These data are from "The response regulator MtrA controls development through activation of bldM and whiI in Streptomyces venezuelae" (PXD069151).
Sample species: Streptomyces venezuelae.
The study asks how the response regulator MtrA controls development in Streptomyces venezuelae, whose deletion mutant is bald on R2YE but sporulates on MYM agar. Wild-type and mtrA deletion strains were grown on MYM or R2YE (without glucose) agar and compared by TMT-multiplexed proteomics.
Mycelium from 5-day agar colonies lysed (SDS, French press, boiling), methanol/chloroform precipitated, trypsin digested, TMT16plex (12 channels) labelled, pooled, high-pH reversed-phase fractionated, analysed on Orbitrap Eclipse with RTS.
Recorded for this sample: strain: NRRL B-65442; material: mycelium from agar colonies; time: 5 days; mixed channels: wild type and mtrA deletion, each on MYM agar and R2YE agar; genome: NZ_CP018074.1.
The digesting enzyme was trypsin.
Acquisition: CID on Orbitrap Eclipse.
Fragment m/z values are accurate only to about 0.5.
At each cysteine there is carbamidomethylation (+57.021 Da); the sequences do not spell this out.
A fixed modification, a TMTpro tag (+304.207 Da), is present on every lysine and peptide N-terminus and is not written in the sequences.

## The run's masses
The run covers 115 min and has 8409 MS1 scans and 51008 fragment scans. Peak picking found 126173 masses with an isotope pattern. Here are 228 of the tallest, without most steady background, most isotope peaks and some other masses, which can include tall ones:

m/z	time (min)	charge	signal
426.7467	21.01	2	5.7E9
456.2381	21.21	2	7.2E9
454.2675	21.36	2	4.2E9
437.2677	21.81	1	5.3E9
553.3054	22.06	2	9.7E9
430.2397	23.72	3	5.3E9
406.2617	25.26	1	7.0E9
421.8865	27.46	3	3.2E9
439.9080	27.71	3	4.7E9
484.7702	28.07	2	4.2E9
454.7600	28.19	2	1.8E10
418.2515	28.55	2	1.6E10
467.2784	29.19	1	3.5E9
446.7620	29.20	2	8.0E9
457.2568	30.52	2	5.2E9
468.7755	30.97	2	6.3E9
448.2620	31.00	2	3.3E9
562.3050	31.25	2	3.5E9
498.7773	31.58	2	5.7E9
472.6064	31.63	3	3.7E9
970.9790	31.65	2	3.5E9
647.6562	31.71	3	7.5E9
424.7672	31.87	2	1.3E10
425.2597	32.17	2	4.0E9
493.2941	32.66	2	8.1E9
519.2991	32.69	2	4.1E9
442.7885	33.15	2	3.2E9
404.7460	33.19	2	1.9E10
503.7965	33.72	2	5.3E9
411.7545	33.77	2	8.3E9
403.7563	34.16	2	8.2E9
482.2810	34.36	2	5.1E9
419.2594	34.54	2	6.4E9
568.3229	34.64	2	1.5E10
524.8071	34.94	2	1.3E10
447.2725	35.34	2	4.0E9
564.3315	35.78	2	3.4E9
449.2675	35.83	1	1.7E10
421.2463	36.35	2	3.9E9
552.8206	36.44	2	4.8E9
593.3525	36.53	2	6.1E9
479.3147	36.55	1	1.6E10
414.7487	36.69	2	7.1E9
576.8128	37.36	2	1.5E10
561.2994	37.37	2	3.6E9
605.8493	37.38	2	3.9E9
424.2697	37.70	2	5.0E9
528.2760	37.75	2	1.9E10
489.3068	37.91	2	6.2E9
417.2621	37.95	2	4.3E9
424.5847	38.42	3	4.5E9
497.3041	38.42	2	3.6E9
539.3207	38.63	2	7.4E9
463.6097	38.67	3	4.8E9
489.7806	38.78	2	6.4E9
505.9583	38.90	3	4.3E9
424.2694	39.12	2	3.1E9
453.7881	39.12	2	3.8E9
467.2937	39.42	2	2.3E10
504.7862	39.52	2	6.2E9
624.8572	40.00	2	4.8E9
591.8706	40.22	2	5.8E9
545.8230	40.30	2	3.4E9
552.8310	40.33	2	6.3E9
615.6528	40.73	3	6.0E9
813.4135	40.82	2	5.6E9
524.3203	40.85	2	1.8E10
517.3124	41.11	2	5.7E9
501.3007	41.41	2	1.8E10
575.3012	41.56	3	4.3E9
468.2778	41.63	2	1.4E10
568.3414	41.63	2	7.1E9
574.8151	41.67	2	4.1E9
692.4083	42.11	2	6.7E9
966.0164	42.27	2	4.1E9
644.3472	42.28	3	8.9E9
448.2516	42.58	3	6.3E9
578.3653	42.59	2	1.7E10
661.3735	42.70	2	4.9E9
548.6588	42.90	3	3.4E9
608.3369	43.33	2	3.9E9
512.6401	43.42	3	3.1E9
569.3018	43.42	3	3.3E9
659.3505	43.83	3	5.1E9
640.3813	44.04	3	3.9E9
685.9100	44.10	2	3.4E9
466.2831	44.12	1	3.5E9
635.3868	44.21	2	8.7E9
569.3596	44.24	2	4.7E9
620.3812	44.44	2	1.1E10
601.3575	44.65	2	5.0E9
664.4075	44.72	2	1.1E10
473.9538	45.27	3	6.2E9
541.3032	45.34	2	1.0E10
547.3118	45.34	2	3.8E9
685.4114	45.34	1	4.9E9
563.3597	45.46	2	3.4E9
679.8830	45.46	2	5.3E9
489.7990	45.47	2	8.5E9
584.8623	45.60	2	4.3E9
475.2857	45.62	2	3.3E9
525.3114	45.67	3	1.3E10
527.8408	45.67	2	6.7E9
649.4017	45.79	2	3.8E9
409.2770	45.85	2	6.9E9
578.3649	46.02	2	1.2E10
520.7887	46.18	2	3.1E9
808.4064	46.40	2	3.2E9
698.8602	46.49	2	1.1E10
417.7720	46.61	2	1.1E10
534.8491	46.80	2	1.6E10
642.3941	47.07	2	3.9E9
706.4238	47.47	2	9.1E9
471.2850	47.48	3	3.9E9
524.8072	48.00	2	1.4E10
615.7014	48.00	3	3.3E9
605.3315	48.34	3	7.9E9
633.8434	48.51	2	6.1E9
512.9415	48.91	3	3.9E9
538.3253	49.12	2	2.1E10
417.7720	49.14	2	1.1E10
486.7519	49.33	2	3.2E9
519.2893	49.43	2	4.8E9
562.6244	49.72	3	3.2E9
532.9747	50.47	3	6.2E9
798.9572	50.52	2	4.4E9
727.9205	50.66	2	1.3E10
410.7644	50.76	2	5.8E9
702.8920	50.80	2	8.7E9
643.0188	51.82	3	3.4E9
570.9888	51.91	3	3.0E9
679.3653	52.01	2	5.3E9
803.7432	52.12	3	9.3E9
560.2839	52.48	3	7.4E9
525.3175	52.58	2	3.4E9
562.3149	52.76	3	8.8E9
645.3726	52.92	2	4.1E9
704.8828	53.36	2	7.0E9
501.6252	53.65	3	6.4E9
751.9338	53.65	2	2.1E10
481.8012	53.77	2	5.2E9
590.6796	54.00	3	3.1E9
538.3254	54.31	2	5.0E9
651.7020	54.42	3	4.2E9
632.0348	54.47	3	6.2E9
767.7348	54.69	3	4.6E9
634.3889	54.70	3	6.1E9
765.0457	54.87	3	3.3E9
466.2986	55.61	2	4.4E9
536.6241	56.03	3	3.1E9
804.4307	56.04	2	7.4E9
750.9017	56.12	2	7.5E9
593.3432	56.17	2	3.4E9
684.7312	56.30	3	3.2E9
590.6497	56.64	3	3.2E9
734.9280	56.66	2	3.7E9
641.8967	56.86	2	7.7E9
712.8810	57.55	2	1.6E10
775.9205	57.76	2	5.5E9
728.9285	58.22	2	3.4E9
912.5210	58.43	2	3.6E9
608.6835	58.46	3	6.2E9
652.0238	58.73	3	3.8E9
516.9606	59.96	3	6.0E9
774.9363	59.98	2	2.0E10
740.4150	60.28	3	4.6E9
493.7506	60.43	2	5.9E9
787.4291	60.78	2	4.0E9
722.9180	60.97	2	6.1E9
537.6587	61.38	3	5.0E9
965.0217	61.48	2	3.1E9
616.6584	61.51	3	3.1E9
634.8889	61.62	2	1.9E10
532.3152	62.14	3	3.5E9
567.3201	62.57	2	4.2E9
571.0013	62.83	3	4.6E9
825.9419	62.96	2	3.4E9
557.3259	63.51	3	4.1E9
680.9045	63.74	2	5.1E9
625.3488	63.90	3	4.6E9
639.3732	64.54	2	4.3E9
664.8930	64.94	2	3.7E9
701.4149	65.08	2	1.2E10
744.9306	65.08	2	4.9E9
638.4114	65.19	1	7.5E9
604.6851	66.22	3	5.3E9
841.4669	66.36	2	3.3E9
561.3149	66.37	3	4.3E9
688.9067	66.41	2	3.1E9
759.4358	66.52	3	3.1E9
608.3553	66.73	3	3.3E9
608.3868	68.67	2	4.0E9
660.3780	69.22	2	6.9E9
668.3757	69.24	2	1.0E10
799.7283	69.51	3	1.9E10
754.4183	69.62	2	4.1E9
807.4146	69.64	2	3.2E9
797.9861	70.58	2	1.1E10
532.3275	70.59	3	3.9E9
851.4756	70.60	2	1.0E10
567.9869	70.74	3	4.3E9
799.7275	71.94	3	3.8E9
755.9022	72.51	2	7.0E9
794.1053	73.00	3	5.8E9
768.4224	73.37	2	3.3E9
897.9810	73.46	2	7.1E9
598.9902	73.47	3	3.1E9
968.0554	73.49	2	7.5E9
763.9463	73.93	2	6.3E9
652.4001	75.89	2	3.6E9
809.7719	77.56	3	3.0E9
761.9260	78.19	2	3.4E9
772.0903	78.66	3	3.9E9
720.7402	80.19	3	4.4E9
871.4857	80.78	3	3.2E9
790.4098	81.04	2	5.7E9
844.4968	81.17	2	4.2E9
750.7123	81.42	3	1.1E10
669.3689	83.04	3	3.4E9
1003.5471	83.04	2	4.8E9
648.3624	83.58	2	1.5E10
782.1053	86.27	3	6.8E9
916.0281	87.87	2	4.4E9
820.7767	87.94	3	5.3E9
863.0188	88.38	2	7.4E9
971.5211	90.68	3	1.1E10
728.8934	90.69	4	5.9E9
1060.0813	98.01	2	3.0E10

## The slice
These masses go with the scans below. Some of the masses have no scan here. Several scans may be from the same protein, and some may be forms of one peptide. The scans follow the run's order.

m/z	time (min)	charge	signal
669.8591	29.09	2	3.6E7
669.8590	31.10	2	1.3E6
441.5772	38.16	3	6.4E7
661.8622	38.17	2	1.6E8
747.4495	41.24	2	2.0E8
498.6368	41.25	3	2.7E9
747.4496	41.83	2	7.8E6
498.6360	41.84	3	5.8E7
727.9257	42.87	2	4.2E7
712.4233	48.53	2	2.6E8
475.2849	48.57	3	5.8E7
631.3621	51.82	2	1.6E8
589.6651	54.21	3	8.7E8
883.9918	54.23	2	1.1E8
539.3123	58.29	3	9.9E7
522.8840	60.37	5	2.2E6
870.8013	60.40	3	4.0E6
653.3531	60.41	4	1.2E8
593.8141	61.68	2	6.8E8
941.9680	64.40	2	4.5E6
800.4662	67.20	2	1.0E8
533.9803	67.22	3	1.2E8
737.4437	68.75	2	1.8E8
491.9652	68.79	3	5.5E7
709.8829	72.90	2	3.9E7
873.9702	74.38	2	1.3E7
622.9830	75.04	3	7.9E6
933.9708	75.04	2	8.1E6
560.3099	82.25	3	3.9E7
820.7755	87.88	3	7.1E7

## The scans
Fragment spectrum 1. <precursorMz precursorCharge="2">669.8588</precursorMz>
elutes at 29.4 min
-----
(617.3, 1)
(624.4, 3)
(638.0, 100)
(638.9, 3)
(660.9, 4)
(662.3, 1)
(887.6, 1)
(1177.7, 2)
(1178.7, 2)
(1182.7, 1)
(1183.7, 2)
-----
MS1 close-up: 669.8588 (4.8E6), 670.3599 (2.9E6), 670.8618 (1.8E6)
Candidate peptides:
* M(+15.99)AAQAATAQR (60%)
* other (40%)
Assignments: precursor-H2O++ = 660.9

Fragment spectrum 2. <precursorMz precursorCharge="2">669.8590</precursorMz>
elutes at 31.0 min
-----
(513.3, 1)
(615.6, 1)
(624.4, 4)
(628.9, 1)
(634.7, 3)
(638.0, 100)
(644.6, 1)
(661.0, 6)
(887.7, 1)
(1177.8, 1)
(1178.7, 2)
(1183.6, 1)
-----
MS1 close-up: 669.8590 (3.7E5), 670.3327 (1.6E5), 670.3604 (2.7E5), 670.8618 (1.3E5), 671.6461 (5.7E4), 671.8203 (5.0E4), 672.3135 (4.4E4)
Candidate peptides:
* M(+15.99)AAQAATAQR (60%)
* other (40%)
Assignments: precursor-H2O++ = 661.0

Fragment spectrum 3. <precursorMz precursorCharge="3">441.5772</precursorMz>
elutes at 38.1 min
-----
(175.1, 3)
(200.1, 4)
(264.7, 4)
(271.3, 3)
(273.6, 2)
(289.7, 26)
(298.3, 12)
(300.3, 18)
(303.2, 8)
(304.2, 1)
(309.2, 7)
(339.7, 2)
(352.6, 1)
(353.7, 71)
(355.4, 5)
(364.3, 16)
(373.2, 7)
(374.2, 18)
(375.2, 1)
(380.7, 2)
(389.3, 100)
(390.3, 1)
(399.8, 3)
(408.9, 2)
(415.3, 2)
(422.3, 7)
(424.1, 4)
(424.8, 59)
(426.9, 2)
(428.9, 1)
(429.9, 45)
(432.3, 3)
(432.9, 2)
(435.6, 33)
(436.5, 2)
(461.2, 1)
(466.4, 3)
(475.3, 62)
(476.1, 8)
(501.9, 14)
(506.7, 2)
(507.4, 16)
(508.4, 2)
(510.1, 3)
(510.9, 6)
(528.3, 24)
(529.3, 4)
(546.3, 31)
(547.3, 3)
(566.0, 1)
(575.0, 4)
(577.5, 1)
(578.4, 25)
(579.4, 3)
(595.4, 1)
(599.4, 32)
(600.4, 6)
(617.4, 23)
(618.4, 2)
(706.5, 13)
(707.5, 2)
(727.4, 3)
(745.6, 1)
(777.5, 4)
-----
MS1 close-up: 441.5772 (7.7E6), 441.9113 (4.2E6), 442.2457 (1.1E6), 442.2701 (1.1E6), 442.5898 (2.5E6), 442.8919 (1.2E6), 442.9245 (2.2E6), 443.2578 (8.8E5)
Candidate peptides:
* MAAQAATAQR (99%)
Assignments: y1+ = 175.1, y5++ = 273.6, b3++ = 289.7, y6-H2O++ = 300.3, y2+ = 303.2, y6++ = 309.2, b4++ = 353.7, y7-H2O++ = 364.3, y7++ = 373.2, y3+ = 374.2, y3+ 13C = 375.2, b5++ = 389.3, y8++ = 408.9, b6++ = 424.8, precursor-H2O+++ = 435.6, y4+ = 475.3, b8-H2O++ = 501.9, b2+ = 507.4, b2+ 13C = 508.4, b8++ = 510.9, y5-H2O+ = 528.3, y5+ = 546.3, y5+ 13C = 547.3, b9++ = 575.0, b3+ = 578.4, b3+ 13C = 579.4, y6+ = 617.4, y6+ 13C = 618.4, b4+ = 706.5, b4+ 13C = 707.5, y7-H2O+ = 727.4, b5+ = 777.5

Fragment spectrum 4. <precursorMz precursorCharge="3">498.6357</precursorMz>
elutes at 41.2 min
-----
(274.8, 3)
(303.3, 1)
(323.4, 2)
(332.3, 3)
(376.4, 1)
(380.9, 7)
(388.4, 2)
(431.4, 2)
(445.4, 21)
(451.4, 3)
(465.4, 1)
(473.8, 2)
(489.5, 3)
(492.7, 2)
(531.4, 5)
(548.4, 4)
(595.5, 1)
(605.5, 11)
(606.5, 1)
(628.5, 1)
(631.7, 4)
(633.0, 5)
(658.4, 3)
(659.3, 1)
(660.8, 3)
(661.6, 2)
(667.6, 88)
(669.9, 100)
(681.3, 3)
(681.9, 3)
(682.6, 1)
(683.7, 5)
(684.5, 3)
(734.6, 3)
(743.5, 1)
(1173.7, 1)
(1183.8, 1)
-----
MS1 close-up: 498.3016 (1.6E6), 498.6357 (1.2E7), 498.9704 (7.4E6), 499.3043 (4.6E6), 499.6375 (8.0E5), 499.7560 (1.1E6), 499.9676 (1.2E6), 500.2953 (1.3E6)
Candidate peptides:
* AIRDEGPK (99%)
Assignments: y2++ = 274.8, b4++ = 380.9, b5++ = 445.4, y1+ = 451.4, b6++ = 473.8, b2+ = 489.5, precursor-H2O+++ = 492.7, y2-NH3+ = 531.4, y2+ = 548.4, y3+ = 605.5, y3+ 13C = 606.5, y4+ = 734.6

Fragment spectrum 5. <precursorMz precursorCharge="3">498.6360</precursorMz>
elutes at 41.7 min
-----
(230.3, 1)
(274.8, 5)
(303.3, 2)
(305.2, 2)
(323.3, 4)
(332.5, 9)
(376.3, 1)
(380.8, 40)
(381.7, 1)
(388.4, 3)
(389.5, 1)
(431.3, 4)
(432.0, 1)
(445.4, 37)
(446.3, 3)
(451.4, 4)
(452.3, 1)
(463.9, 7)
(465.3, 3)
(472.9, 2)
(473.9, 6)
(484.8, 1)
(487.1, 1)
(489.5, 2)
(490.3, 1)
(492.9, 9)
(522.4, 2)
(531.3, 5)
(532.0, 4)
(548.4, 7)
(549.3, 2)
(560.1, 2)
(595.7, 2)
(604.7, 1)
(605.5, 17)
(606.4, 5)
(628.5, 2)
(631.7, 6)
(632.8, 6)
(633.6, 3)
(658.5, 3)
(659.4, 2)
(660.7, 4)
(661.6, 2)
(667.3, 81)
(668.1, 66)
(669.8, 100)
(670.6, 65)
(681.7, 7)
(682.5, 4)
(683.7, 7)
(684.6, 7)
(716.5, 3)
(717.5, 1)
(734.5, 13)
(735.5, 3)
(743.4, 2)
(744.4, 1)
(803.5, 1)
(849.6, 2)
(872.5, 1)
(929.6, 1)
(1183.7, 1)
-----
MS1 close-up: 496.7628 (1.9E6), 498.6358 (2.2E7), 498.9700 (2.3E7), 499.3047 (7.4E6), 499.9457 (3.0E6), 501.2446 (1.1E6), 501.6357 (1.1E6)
The same precursor as scan 4. Recurring here: scan 4's b4++, b5++, b6++, y1+, y2+, y2++, y3+ and y4+.
Candidate peptides:
* AIRDEGPK (99%)
Assignments: y2++ = 274.8, y3++ = 303.3, b3++ = 323.3, b4++ = 380.8, b5++ = 445.4, y1+ = 451.4, y1+ 13C = 452.3, b6++ = 473.9, b2+ = 489.5, precursor-H2O+++ = 492.9, y2-NH3+ = 531.3, y2+ = 548.4, y2+ 13C = 549.3, y3+ = 605.5, y3+ 13C = 606.4, y4-H2O+ = 716.5, y4-H2O+ 13C = 717.5, y4+ = 734.5, y4+ 13C = 735.5

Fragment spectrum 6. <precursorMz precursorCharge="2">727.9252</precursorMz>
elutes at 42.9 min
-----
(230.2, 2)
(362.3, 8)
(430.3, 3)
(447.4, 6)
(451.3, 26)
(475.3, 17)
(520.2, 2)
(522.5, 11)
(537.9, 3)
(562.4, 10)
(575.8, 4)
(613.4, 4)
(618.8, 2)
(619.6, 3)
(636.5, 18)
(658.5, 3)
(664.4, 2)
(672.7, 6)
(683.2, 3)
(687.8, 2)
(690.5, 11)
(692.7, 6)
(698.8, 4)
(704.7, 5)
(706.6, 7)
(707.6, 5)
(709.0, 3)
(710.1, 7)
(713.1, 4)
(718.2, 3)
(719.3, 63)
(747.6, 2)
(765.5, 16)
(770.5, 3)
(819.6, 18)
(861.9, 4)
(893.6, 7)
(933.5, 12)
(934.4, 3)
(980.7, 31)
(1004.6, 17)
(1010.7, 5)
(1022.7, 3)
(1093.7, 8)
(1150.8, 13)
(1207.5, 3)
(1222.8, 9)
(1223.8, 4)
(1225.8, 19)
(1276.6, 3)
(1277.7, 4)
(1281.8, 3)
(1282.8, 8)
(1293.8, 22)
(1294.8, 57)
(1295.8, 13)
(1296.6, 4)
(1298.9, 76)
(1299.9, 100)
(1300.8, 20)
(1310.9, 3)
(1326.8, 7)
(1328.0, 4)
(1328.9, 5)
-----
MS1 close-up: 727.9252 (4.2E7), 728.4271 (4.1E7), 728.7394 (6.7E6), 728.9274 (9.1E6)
Candidate peptides:
* GISQENAK (99%)
Assignments: b1+ = 362.3, y1+ = 451.3, b2+ = 475.3, y2+ = 522.5, b3+ = 562.4, y3+ = 636.5, b4+ = 690.5, precursor-H2O++ = 719.3, y4-H2O+ = 747.6, y4+ = 765.5, b5+ = 819.6, y5+ = 893.6, b6+ = 933.5, b6+ 13C = 934.4, y6+ = 980.7, b7+ = 1004.6, y7+ = 1093.7

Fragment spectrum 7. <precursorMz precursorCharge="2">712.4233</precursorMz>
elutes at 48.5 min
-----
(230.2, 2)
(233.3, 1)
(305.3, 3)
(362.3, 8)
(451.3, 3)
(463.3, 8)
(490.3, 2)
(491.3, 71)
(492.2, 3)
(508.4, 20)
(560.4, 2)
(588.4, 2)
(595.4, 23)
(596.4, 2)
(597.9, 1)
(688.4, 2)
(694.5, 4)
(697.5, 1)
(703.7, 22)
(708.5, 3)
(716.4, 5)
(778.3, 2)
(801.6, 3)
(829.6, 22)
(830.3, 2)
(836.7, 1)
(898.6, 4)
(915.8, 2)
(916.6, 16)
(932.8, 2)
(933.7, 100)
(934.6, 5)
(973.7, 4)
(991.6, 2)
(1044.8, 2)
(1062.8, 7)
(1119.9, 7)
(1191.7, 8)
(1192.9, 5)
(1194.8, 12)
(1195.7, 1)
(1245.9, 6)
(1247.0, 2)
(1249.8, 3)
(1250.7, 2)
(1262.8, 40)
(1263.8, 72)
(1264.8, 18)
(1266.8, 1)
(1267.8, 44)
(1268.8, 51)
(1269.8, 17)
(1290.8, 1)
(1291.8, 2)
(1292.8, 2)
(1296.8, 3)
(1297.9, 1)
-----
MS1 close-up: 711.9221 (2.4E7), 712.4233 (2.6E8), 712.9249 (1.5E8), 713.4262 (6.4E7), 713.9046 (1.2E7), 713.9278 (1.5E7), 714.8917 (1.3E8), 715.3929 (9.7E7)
Candidate peptides:
* GEPQLSGK (99%)
Assignments: b1+ = 362.3, y1+ = 451.3, a2+ = 463.3, y2-H2O+ = 490.3, b2+ = 491.3, b2+ 13C = 492.2, y2+ = 508.4, a3+ = 560.4, b3+ = 588.4, y3+ = 595.4, y3+ 13C = 596.4, precursor-H2O++ = 703.7, y4+ = 708.5, b4+ = 716.4, a5+ = 801.6, b5+ = 829.6, b6-H2O+ = 898.6, b6+ = 916.6, y6+ = 933.7, y6+ 13C = 934.6, b7+ = 973.7, y7+ = 1062.8

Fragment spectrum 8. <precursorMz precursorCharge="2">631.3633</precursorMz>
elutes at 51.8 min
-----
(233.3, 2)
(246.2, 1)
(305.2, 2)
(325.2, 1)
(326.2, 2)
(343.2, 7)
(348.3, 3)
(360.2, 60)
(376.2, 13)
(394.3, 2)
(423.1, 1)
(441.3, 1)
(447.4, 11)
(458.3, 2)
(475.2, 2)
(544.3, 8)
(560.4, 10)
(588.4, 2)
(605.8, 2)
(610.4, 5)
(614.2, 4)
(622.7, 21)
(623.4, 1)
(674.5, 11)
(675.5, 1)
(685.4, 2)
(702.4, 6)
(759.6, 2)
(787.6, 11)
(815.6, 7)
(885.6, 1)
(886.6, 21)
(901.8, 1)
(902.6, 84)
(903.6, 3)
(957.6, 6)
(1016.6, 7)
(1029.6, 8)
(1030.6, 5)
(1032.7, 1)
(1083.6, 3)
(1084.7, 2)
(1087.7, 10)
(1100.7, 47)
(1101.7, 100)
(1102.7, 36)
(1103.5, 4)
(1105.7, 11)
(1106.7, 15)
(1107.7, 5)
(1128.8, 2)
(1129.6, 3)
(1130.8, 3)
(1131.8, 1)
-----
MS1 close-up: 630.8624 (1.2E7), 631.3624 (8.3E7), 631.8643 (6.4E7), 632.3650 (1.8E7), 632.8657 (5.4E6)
Candidate peptides:
* AALNIDNAR (99%)
Assignments: y2+ = 246.2, a1+ = 348.3, y3+ = 360.2, b1+ = 376.2, b2+ = 447.4, y4+ = 475.2, b3+ = 560.4, precursor-H2O++ = 622.7, b4+ = 674.5, b4+ 13C = 675.5, y6+ = 702.4, b5+ = 787.6, y7+ = 815.6, y8+ = 886.6, b6+ = 902.6, b6+ 13C = 903.6, b7+ = 1016.6, b8+ = 1087.7

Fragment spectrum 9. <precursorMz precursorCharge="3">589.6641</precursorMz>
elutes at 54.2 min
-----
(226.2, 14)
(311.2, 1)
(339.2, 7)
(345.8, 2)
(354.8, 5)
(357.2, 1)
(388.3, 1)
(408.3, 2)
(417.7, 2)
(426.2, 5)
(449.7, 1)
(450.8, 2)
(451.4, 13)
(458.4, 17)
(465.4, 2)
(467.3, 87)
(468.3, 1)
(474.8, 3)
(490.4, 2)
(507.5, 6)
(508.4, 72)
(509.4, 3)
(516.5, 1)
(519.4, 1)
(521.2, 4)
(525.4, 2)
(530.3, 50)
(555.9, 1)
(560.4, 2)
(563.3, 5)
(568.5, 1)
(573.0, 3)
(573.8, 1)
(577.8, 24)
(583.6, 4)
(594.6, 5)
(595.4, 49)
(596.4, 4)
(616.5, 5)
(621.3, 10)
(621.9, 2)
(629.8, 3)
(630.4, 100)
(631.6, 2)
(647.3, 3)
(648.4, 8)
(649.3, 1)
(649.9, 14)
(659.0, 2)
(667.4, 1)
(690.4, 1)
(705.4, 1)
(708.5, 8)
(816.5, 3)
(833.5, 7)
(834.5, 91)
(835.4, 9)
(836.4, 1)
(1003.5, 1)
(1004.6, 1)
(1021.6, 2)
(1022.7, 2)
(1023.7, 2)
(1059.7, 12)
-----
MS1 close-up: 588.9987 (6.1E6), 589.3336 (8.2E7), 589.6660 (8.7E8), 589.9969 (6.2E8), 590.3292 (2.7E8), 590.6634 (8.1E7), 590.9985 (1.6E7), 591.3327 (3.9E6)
Compared with scan 7, the neutral mass is about 343.14 Da heavier. The peaks in common include scan 7's y1+, y2+, y3+ and y4+. Shifted by that mass: that scan's b2+ to 834.5 (b5+ here), b4+ to 1059.7 (b7+ here).
Candidate peptides:
* DVEGEPQLSGK (99%)
Assignments: y1++ = 226.2, y4++ = 354.8, b5++ = 417.7, y1+ = 451.4, y6-H2O++ = 458.4, y6++ = 467.3, y2-H2O+ = 490.4, y2+ = 508.4, y2+ 13C = 509.4, b7++ = 530.3, y8++ = 560.4, b8-H2O++ = 577.8, y3+ = 595.4, y3+ 13C = 596.4, b9-H2O++ = 621.3, b9++ or b3-H2O+ = 630.4, b3+ = 648.4, b3+ 13C = 649.3, b10-H2O++ = 649.9, y4+ = 708.5, b5-H2O+ = 816.5, b5+ = 834.5, b5+ 13C = 835.4, b7+ = 1059.7

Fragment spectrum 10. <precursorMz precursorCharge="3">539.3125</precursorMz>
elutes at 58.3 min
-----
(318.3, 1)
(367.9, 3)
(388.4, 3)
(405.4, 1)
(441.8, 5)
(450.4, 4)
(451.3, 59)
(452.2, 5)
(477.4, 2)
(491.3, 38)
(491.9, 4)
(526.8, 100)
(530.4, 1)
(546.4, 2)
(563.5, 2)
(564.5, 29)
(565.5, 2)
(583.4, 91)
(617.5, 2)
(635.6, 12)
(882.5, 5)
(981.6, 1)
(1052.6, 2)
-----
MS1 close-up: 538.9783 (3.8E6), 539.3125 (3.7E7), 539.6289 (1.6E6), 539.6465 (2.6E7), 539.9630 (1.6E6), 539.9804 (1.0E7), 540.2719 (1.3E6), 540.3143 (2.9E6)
Candidate peptides:
* M(+15.99)ETAEVALK (99%)
Assignments: y4++ = 367.9, b5++ = 441.8, y1+ = 451.3, b6++ = 491.3, b7++ = 526.8, y2+ = 564.5, y2+ 13C = 565.5, y3-H2O+ = 617.5, y3+ = 635.6, b5+ = 882.5, b6+ = 981.6, b7+ = 1052.6

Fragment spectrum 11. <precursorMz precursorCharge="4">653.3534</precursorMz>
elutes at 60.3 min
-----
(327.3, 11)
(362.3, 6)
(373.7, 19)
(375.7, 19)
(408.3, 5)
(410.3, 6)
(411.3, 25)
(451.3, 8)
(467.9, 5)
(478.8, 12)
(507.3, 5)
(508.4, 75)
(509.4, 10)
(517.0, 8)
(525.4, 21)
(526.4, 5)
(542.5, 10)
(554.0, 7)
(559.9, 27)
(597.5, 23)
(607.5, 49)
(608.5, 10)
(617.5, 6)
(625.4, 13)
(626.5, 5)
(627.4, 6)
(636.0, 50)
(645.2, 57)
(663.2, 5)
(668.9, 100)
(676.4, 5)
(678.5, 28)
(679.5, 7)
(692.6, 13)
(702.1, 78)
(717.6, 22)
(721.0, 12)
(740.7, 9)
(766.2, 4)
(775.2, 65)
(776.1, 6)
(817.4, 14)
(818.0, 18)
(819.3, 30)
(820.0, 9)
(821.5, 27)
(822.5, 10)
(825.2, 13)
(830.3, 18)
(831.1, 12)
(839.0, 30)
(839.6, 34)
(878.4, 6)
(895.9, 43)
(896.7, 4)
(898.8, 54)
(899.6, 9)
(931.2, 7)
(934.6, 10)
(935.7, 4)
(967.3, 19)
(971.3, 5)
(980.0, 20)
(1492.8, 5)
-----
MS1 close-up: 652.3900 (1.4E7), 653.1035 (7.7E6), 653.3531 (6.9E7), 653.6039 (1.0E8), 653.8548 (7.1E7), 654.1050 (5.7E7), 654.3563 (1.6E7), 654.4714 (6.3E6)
Candidate peptides:
* GYQPALQDEADRFHAVGK (99%)
Assignments: b3++ = 327.3, b1+ = 362.3, b4++ = 375.7, y5++ = 408.3, b5++ = 411.3, y1+ = 451.3, b6++ = 467.9, y10+++ = 478.8, b2-H2O+ = 507.3, y2+ = 508.4, y2+ 13C = 509.4, y11+++ = 517.0, b2+ = 525.4, b2+ 13C = 526.4, y7++ or y12+++ = 559.9, y13+++ = 597.5, y3+ = 607.5, y3+ 13C = 608.5, y8++ = 617.5, a3+ = 625.4, b14+++ or b9-H2O++ = 645.2, b15+++ = 668.9, y4+ = 678.5, y4+ 13C = 679.5, b16+++ = 702.1, y10++ = 717.6, b17+++ = 721.0, y11-H2O++ = 766.2, y11++ = 775.2, b5+ = 821.5, b5+ 13C = 822.5, b12++ = 825.2, y12++ = 839.0, y13++ = 895.9, b13++ = 898.8, y14++ = 931.2, b6+ = 934.6, b6+ 13C = 935.7, b14++ = 967.3, y15++ = 980.0, b11+ = 1492.8

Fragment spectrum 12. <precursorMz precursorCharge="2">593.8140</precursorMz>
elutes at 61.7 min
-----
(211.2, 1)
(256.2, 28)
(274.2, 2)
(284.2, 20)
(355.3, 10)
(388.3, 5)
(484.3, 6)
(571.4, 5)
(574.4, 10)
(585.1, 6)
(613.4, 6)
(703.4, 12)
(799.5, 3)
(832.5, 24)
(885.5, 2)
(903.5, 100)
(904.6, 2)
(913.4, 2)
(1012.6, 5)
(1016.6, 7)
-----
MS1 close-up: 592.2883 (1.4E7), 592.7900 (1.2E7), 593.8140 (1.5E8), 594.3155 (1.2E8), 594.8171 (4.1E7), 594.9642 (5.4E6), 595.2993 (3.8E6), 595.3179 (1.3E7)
Candidate peptides: no reliable match

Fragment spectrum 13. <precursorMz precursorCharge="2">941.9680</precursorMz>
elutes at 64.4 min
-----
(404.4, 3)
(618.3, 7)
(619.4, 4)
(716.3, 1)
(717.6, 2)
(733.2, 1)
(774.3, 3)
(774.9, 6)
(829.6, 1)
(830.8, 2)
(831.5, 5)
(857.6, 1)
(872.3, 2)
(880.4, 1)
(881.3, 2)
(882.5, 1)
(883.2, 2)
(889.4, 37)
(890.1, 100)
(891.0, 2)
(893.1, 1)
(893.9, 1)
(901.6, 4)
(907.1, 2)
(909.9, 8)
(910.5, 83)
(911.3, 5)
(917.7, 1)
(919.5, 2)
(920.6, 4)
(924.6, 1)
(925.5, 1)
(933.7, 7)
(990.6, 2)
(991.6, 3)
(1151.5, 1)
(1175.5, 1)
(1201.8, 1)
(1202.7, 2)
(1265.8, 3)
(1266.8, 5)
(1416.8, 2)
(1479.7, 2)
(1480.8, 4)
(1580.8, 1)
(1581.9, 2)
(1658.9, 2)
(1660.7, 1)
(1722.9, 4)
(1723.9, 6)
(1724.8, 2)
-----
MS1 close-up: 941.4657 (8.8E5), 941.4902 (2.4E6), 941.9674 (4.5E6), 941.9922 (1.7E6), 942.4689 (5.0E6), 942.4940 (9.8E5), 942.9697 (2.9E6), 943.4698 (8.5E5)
Candidate peptides:
* VGTM(+15.99)ALAWDGEEQR (90%)
Assignments: b1+ = 404.4, y5+ = 618.3, y5+ 13C = 619.4, y7-H2O+ = 901.6, y8+ = 990.6, b9+ = 1265.8, b12+ = 1580.8

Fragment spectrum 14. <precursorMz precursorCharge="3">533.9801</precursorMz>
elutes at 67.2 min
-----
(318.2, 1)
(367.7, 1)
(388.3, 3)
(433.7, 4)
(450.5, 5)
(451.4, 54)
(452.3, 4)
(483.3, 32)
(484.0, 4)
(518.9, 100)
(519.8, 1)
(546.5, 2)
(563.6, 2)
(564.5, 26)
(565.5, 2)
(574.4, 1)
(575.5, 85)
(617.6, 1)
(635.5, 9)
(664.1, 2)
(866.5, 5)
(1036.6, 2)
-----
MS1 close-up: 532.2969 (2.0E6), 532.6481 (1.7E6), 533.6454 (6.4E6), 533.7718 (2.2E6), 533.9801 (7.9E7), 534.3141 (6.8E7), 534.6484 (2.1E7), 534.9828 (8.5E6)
Against scan 10, this peptide measures about 16.00 Da lighter. The peaks in common include that scan's y1+, y2+ and y3+. Shifted by that mass, divided by the ion's charge: scan 10's b5+ to 866.5, b5++ to 433.7, b6++ to 483.3, b7+ to 1036.6.
Candidate peptides:
* METAEVALK (99%)
Assignments: b5++ = 433.7, y1+ = 451.4, y1+ 13C = 452.3, b6++ = 483.3, y2-H2O+ = 546.5, y2+ = 564.5, b8++ = 575.5, y3-H2O+ = 617.6, y3+ = 635.5, b5+ = 866.5, b7+ = 1036.6

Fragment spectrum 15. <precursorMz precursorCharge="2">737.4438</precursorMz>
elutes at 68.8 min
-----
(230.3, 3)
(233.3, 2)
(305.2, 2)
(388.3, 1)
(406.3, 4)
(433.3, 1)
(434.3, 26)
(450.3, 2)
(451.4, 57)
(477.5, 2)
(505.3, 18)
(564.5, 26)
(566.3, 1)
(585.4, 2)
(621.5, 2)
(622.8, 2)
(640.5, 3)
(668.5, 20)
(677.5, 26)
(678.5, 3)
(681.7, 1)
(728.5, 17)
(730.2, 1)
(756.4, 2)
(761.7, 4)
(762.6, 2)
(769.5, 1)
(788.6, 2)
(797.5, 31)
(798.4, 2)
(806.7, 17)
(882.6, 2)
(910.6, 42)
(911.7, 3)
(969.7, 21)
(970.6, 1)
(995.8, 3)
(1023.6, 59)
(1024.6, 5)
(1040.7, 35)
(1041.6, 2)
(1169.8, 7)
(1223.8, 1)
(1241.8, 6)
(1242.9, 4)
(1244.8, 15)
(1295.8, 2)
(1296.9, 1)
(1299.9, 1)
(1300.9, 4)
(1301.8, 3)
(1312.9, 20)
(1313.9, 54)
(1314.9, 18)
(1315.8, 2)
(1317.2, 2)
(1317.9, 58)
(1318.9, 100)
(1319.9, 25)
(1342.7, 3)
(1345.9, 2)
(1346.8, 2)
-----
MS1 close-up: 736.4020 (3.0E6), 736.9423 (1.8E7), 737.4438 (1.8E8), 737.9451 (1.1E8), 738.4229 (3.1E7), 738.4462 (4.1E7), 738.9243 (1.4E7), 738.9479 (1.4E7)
Candidate peptides:
* EAYELIK (99%)
Assignments: a1+ = 406.3, b1+ = 434.3, y1+ = 451.4, b2+ = 505.3, y2+ = 564.5, a3+ = 640.5, b3+ = 668.5, y3+ = 677.5, y3+ 13C = 678.5, precursor-H2O++ = 728.5, y4-H2O+ = 788.6, b4+ = 797.5, b4+ 13C = 798.4, y4+ = 806.7, a5+ = 882.6, b5+ = 910.6, b5+ 13C = 911.7, y5+ = 969.7, y5+ 13C = 970.6, b6+ = 1023.6, b6+ 13C = 1024.6, y6+ = 1040.7, y6+ 13C = 1041.6

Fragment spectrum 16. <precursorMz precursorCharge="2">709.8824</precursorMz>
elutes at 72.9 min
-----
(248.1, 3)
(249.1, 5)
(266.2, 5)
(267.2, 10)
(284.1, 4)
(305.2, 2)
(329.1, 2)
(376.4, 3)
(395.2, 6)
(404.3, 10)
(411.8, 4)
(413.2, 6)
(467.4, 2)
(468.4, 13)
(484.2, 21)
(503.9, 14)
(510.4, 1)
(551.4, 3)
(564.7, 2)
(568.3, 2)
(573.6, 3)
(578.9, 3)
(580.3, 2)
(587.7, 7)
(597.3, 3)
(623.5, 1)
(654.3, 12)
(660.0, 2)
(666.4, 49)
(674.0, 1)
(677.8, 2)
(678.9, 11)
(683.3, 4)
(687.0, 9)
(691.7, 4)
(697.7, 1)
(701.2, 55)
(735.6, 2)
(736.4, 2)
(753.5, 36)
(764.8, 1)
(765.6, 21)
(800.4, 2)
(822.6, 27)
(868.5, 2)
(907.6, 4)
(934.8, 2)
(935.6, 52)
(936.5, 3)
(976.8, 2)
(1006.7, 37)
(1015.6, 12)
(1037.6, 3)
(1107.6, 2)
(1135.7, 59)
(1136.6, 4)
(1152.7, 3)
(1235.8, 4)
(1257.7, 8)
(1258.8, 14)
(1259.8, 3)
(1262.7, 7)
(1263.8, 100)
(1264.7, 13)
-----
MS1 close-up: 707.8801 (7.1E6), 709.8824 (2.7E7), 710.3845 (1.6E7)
Candidate peptides:
* VFDVGIAEQH (99%)
Assignments: y2-H2O+ = 266.2, y2-NH3+ = 267.2, y2+ = 284.1, a1+ = 376.4, y3-H2O+ = 395.2, b1+ = 404.3, y3+ = 413.2, y4+ = 484.2, b2+ = 551.4, y5-NH3+ = 580.3, y5+ = 597.3, y6+ = 654.3, b3+ = 666.4, precursor-H2O++ = 701.2, y7-H2O+ = 735.6, y7+ = 753.5, b4+ = 765.6, b5+ = 822.6, y8+ = 868.5, a6+ = 907.6, b6+ = 935.6, b6+ 13C = 936.5, b7+ = 1006.7, y9+ = 1015.6, b8+ = 1135.7, b8+ 13C = 1136.6, a9+ = 1235.8, b9+ = 1263.8, b9+ 13C = 1264.7

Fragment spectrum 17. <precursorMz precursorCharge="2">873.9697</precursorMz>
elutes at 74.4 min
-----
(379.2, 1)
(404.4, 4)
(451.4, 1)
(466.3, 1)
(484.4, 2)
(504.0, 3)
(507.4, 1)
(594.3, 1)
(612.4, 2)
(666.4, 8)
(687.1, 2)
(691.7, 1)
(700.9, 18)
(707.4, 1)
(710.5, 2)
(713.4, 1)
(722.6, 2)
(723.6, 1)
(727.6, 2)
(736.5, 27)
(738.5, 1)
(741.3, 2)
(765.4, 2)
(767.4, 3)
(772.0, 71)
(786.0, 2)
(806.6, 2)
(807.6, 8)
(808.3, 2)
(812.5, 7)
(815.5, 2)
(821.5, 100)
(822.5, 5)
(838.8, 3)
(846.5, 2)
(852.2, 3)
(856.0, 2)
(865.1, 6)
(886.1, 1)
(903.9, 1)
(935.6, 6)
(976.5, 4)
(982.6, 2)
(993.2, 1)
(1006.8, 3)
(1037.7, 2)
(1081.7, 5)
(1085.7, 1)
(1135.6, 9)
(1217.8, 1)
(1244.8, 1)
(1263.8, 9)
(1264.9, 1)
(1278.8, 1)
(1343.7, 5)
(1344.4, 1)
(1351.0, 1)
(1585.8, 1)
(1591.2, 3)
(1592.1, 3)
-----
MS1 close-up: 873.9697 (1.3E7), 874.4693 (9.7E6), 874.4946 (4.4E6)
Compared with scan 16, this peptide measures about 328.17 Da heavier. Recurring here: scan 16's b1+, b3+, b4+, b6+, b7+, b8+ and b9+. Shifted by that mass: that scan's y2+ to 612.4 (y6+ here), y4+ to 812.5 (y8+ here), y7+ to 1081.7 (y11+ here), y9+ to 1343.7 (y13+ here).
Candidate peptides:
* VFDVGIAEQHAAVS (99%)
Assignments: b1+ = 404.4, y5+ = 484.4, y6+ = 612.4, b3+ = 666.4, b10++ = 700.9, b11++ = 736.5, b4+ = 765.4, b12++ = 772.0, y8+ = 812.5, b13++ = 821.5, precursor-H2O++ = 865.1, b6+ = 935.6, b7+ = 1006.8, y11+ = 1081.7, b8+ = 1135.6, b9+ = 1263.8, b9+ 13C = 1264.9, y13+ = 1343.7

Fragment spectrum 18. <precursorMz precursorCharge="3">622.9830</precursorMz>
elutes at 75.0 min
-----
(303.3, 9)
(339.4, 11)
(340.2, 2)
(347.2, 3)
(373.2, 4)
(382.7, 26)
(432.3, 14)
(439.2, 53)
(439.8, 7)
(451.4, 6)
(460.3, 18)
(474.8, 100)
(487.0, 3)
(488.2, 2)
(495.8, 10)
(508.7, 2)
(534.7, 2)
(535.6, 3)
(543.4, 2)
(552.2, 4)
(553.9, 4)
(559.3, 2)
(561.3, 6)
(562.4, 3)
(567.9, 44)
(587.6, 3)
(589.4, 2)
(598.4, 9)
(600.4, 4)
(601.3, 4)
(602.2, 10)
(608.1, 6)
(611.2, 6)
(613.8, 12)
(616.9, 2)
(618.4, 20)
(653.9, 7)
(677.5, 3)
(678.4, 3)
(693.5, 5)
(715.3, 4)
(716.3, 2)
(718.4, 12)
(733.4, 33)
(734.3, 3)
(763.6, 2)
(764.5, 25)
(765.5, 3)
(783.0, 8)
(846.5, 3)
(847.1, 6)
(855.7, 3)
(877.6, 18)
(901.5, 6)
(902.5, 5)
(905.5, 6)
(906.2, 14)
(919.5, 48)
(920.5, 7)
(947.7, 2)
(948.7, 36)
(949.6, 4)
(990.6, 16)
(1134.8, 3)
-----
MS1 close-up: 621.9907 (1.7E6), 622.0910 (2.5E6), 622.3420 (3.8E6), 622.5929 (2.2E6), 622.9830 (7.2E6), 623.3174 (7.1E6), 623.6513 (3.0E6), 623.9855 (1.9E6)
Candidate peptides:
* VGTMALAWDGEEQR (99%)
Assignments: y2+ = 303.3, b5++ = 382.7, y3+ = 432.3, y7++ = 460.3, b7++ = 474.8, y8++ = 495.8, y4+ = 561.3, b8++ = 567.9, y5-H2O+ = 600.4, y5+ = 618.4, b4+ = 693.5, b11++ = 718.4, y6+ = 733.4, y6+ 13C = 734.3, b5+ = 764.5, b5+ 13C = 765.5, b12++ = 783.0, b13++ = 847.1, b6+ = 877.6, y7-H2O+ = 901.5, y7+ = 919.5, y7+ 13C = 920.5, b7+ = 948.7, b7+ 13C = 949.6, y8+ = 990.6, b8+ = 1134.8

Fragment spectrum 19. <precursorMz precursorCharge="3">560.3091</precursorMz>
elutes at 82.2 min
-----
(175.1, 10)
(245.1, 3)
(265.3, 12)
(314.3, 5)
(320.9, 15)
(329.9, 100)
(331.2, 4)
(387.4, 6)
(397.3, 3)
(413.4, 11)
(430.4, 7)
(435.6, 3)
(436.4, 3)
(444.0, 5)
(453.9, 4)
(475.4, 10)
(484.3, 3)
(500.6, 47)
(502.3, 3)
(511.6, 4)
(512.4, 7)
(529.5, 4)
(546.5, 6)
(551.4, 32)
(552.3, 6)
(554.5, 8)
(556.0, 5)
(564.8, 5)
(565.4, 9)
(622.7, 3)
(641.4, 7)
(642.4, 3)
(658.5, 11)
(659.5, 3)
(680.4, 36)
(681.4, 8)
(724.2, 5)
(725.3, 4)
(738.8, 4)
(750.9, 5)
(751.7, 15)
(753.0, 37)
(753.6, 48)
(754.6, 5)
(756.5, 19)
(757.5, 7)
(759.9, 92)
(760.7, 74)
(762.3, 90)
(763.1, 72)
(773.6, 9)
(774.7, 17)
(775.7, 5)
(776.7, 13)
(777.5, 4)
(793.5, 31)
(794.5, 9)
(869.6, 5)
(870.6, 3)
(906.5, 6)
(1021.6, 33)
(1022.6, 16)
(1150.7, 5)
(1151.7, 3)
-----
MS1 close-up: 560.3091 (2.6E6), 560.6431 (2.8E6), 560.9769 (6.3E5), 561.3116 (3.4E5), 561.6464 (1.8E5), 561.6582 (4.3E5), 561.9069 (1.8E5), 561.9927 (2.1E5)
Candidate peptides:
* MDELLDEVVRR (99%)
Assignments: y1+ = 175.1, y4++ = 265.3, y2-NH3+ = 314.3, y5-H2O++ = 320.9, y5++ = 329.9, y2+ = 331.2, y6++ = 387.4, y3-NH3+ = 413.4, y3+ = 430.4, b1+ = 436.4, y7++ = 444.0, b5++ = 453.9, y8++ = 500.6, y4-NH3+ = 512.4, y4+ = 529.5, b2+ = 551.4, b2+ 13C = 552.3, precursor-H2O+++ = 554.5, y5-NH3+ = 641.4, y5-NH3+ 13C = 642.4, y5+ = 658.5, y5+ 13C = 659.5, b3+ = 680.4, b3+ 13C = 681.4, b10++ = 753.0, y6-NH3+ = 756.5, y6-NH3+ 13C = 757.5, y6+ = 773.6, b4+ = 793.5, b4+ 13C = 794.5, b5+ = 906.5, b6+ = 1021.6, b6+ 13C = 1022.6, b7+ = 1150.7, b7+ 13C = 1151.7

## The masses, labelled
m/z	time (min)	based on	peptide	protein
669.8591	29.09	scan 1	M(+15.99)AAQAATAQR (uncertain)	Transcriptional regulator (A0A5P2AL09), if the peptide is right
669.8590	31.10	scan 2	M(+15.99)AAQAATAQR (uncertain)	Transcriptional regulator (A0A5P2AL09), if the peptide is right
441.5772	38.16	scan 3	MAAQAATAQR	Transcriptional regulator (A0A5P2AL09)
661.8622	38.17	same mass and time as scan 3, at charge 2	MAAQAATAQR	Transcriptional regulator (A0A5P2AL09)
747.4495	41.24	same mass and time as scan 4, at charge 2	AIRDEGPK	Nucleotide-binding protein DEJ46_16075 (A0A5P2AW74)
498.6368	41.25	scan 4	AIRDEGPK	Nucleotide-binding protein DEJ46_16075 (A0A5P2AW74)
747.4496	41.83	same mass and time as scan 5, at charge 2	AIRDEGPK	Nucleotide-binding protein DEJ46_16075 (A0A5P2AW74)
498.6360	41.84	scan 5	AIRDEGPK	Nucleotide-binding protein DEJ46_16075 (A0A5P2AW74)
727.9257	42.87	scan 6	GISQENAK	Nucleotide-binding protein DEJ46_16075 (A0A5P2AW74)
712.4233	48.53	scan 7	GEPQLSGK	Nucleotide-binding protein DEJ46_16075 (A0A5P2AW74)
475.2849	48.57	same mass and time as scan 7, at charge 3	GEPQLSGK	Nucleotide-binding protein DEJ46_16075 (A0A5P2AW74)
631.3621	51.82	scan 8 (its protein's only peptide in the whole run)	AALNIDNAR	protein-serine/threonine phosphatase (A0A5P2DQJ4) (rests on one peptide)
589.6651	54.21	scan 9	DVEGEPQLSGK	Nucleotide-binding protein DEJ46_16075 (A0A5P2AW74)
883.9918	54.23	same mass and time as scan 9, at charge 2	DVEGEPQLSGK	Nucleotide-binding protein DEJ46_16075 (A0A5P2AW74)
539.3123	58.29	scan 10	M(+15.99)ETAEVALK	Transcriptional regulator (A0A5P2AL09)
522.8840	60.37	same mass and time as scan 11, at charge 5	GYQPALQDEADRFHAVGK	dxs
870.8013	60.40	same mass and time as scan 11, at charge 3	GYQPALQDEADRFHAVGK	dxs
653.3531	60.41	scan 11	GYQPALQDEADRFHAVGK	dxs
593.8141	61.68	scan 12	unassigned	-
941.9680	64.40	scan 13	VGTM(+15.99)ALAWDGEEQR	DUF3090 domain-containing protein (A0A5P2DLY6)
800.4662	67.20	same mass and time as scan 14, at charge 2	METAEVALK	Transcriptional regulator (A0A5P2AL09)
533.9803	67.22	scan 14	METAEVALK	Transcriptional regulator (A0A5P2AL09)
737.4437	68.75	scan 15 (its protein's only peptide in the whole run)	EAYELIK	Sugar-binding protein (A0A5P2AJE5) (rests on one peptide)
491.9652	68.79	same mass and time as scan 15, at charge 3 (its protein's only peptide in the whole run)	EAYELIK	Sugar-binding protein (A0A5P2AJE5) (rests on one peptide)
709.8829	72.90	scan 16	VFDVGIAEQH	dxs
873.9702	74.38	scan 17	VFDVGIAEQHAAVS	dxs
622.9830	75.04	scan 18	VGTMALAWDGEEQR	DUF3090 domain-containing protein (A0A5P2DLY6)
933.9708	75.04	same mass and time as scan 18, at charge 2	VGTMALAWDGEEQR	DUF3090 domain-containing protein (A0A5P2DLY6)
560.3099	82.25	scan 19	MDELLDEVVRR	DUF3090 domain-containing protein (A0A5P2DLY6)
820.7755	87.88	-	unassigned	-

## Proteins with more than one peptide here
- Scans 3, 10 and 14: 2 peptides of Transcriptional regulator (DEJ46_07060, A0A5P2AL09). These scans cover residues 47-55 and 278-287 of its 299 residues. Scans 1 and 2 may belong here too.
- Scans 4, 5, 6, 7 and 9: 4 peptides of Nucleotide-binding protein DEJ46_16075 (DEJ46_16075, A0A5P2AW74). These scans cover residues 80-90, 101-108 and 113-120 of its 163 residues.
- Scans 11, 16 and 17: 3 peptides of 1-deoxy-D-xylulose-5-phosphate synthase (dxs, A0A5P2AMF1). These scans cover residues 284-301 and 359-372 of its 650 residues.
- Scans 13, 18 and 19: 2 peptides of DUF3090 domain-containing protein (DEJ51_06430, A0A5P2DLY6). These scans cover residues 54-64 and 95-108 of its 196 residues.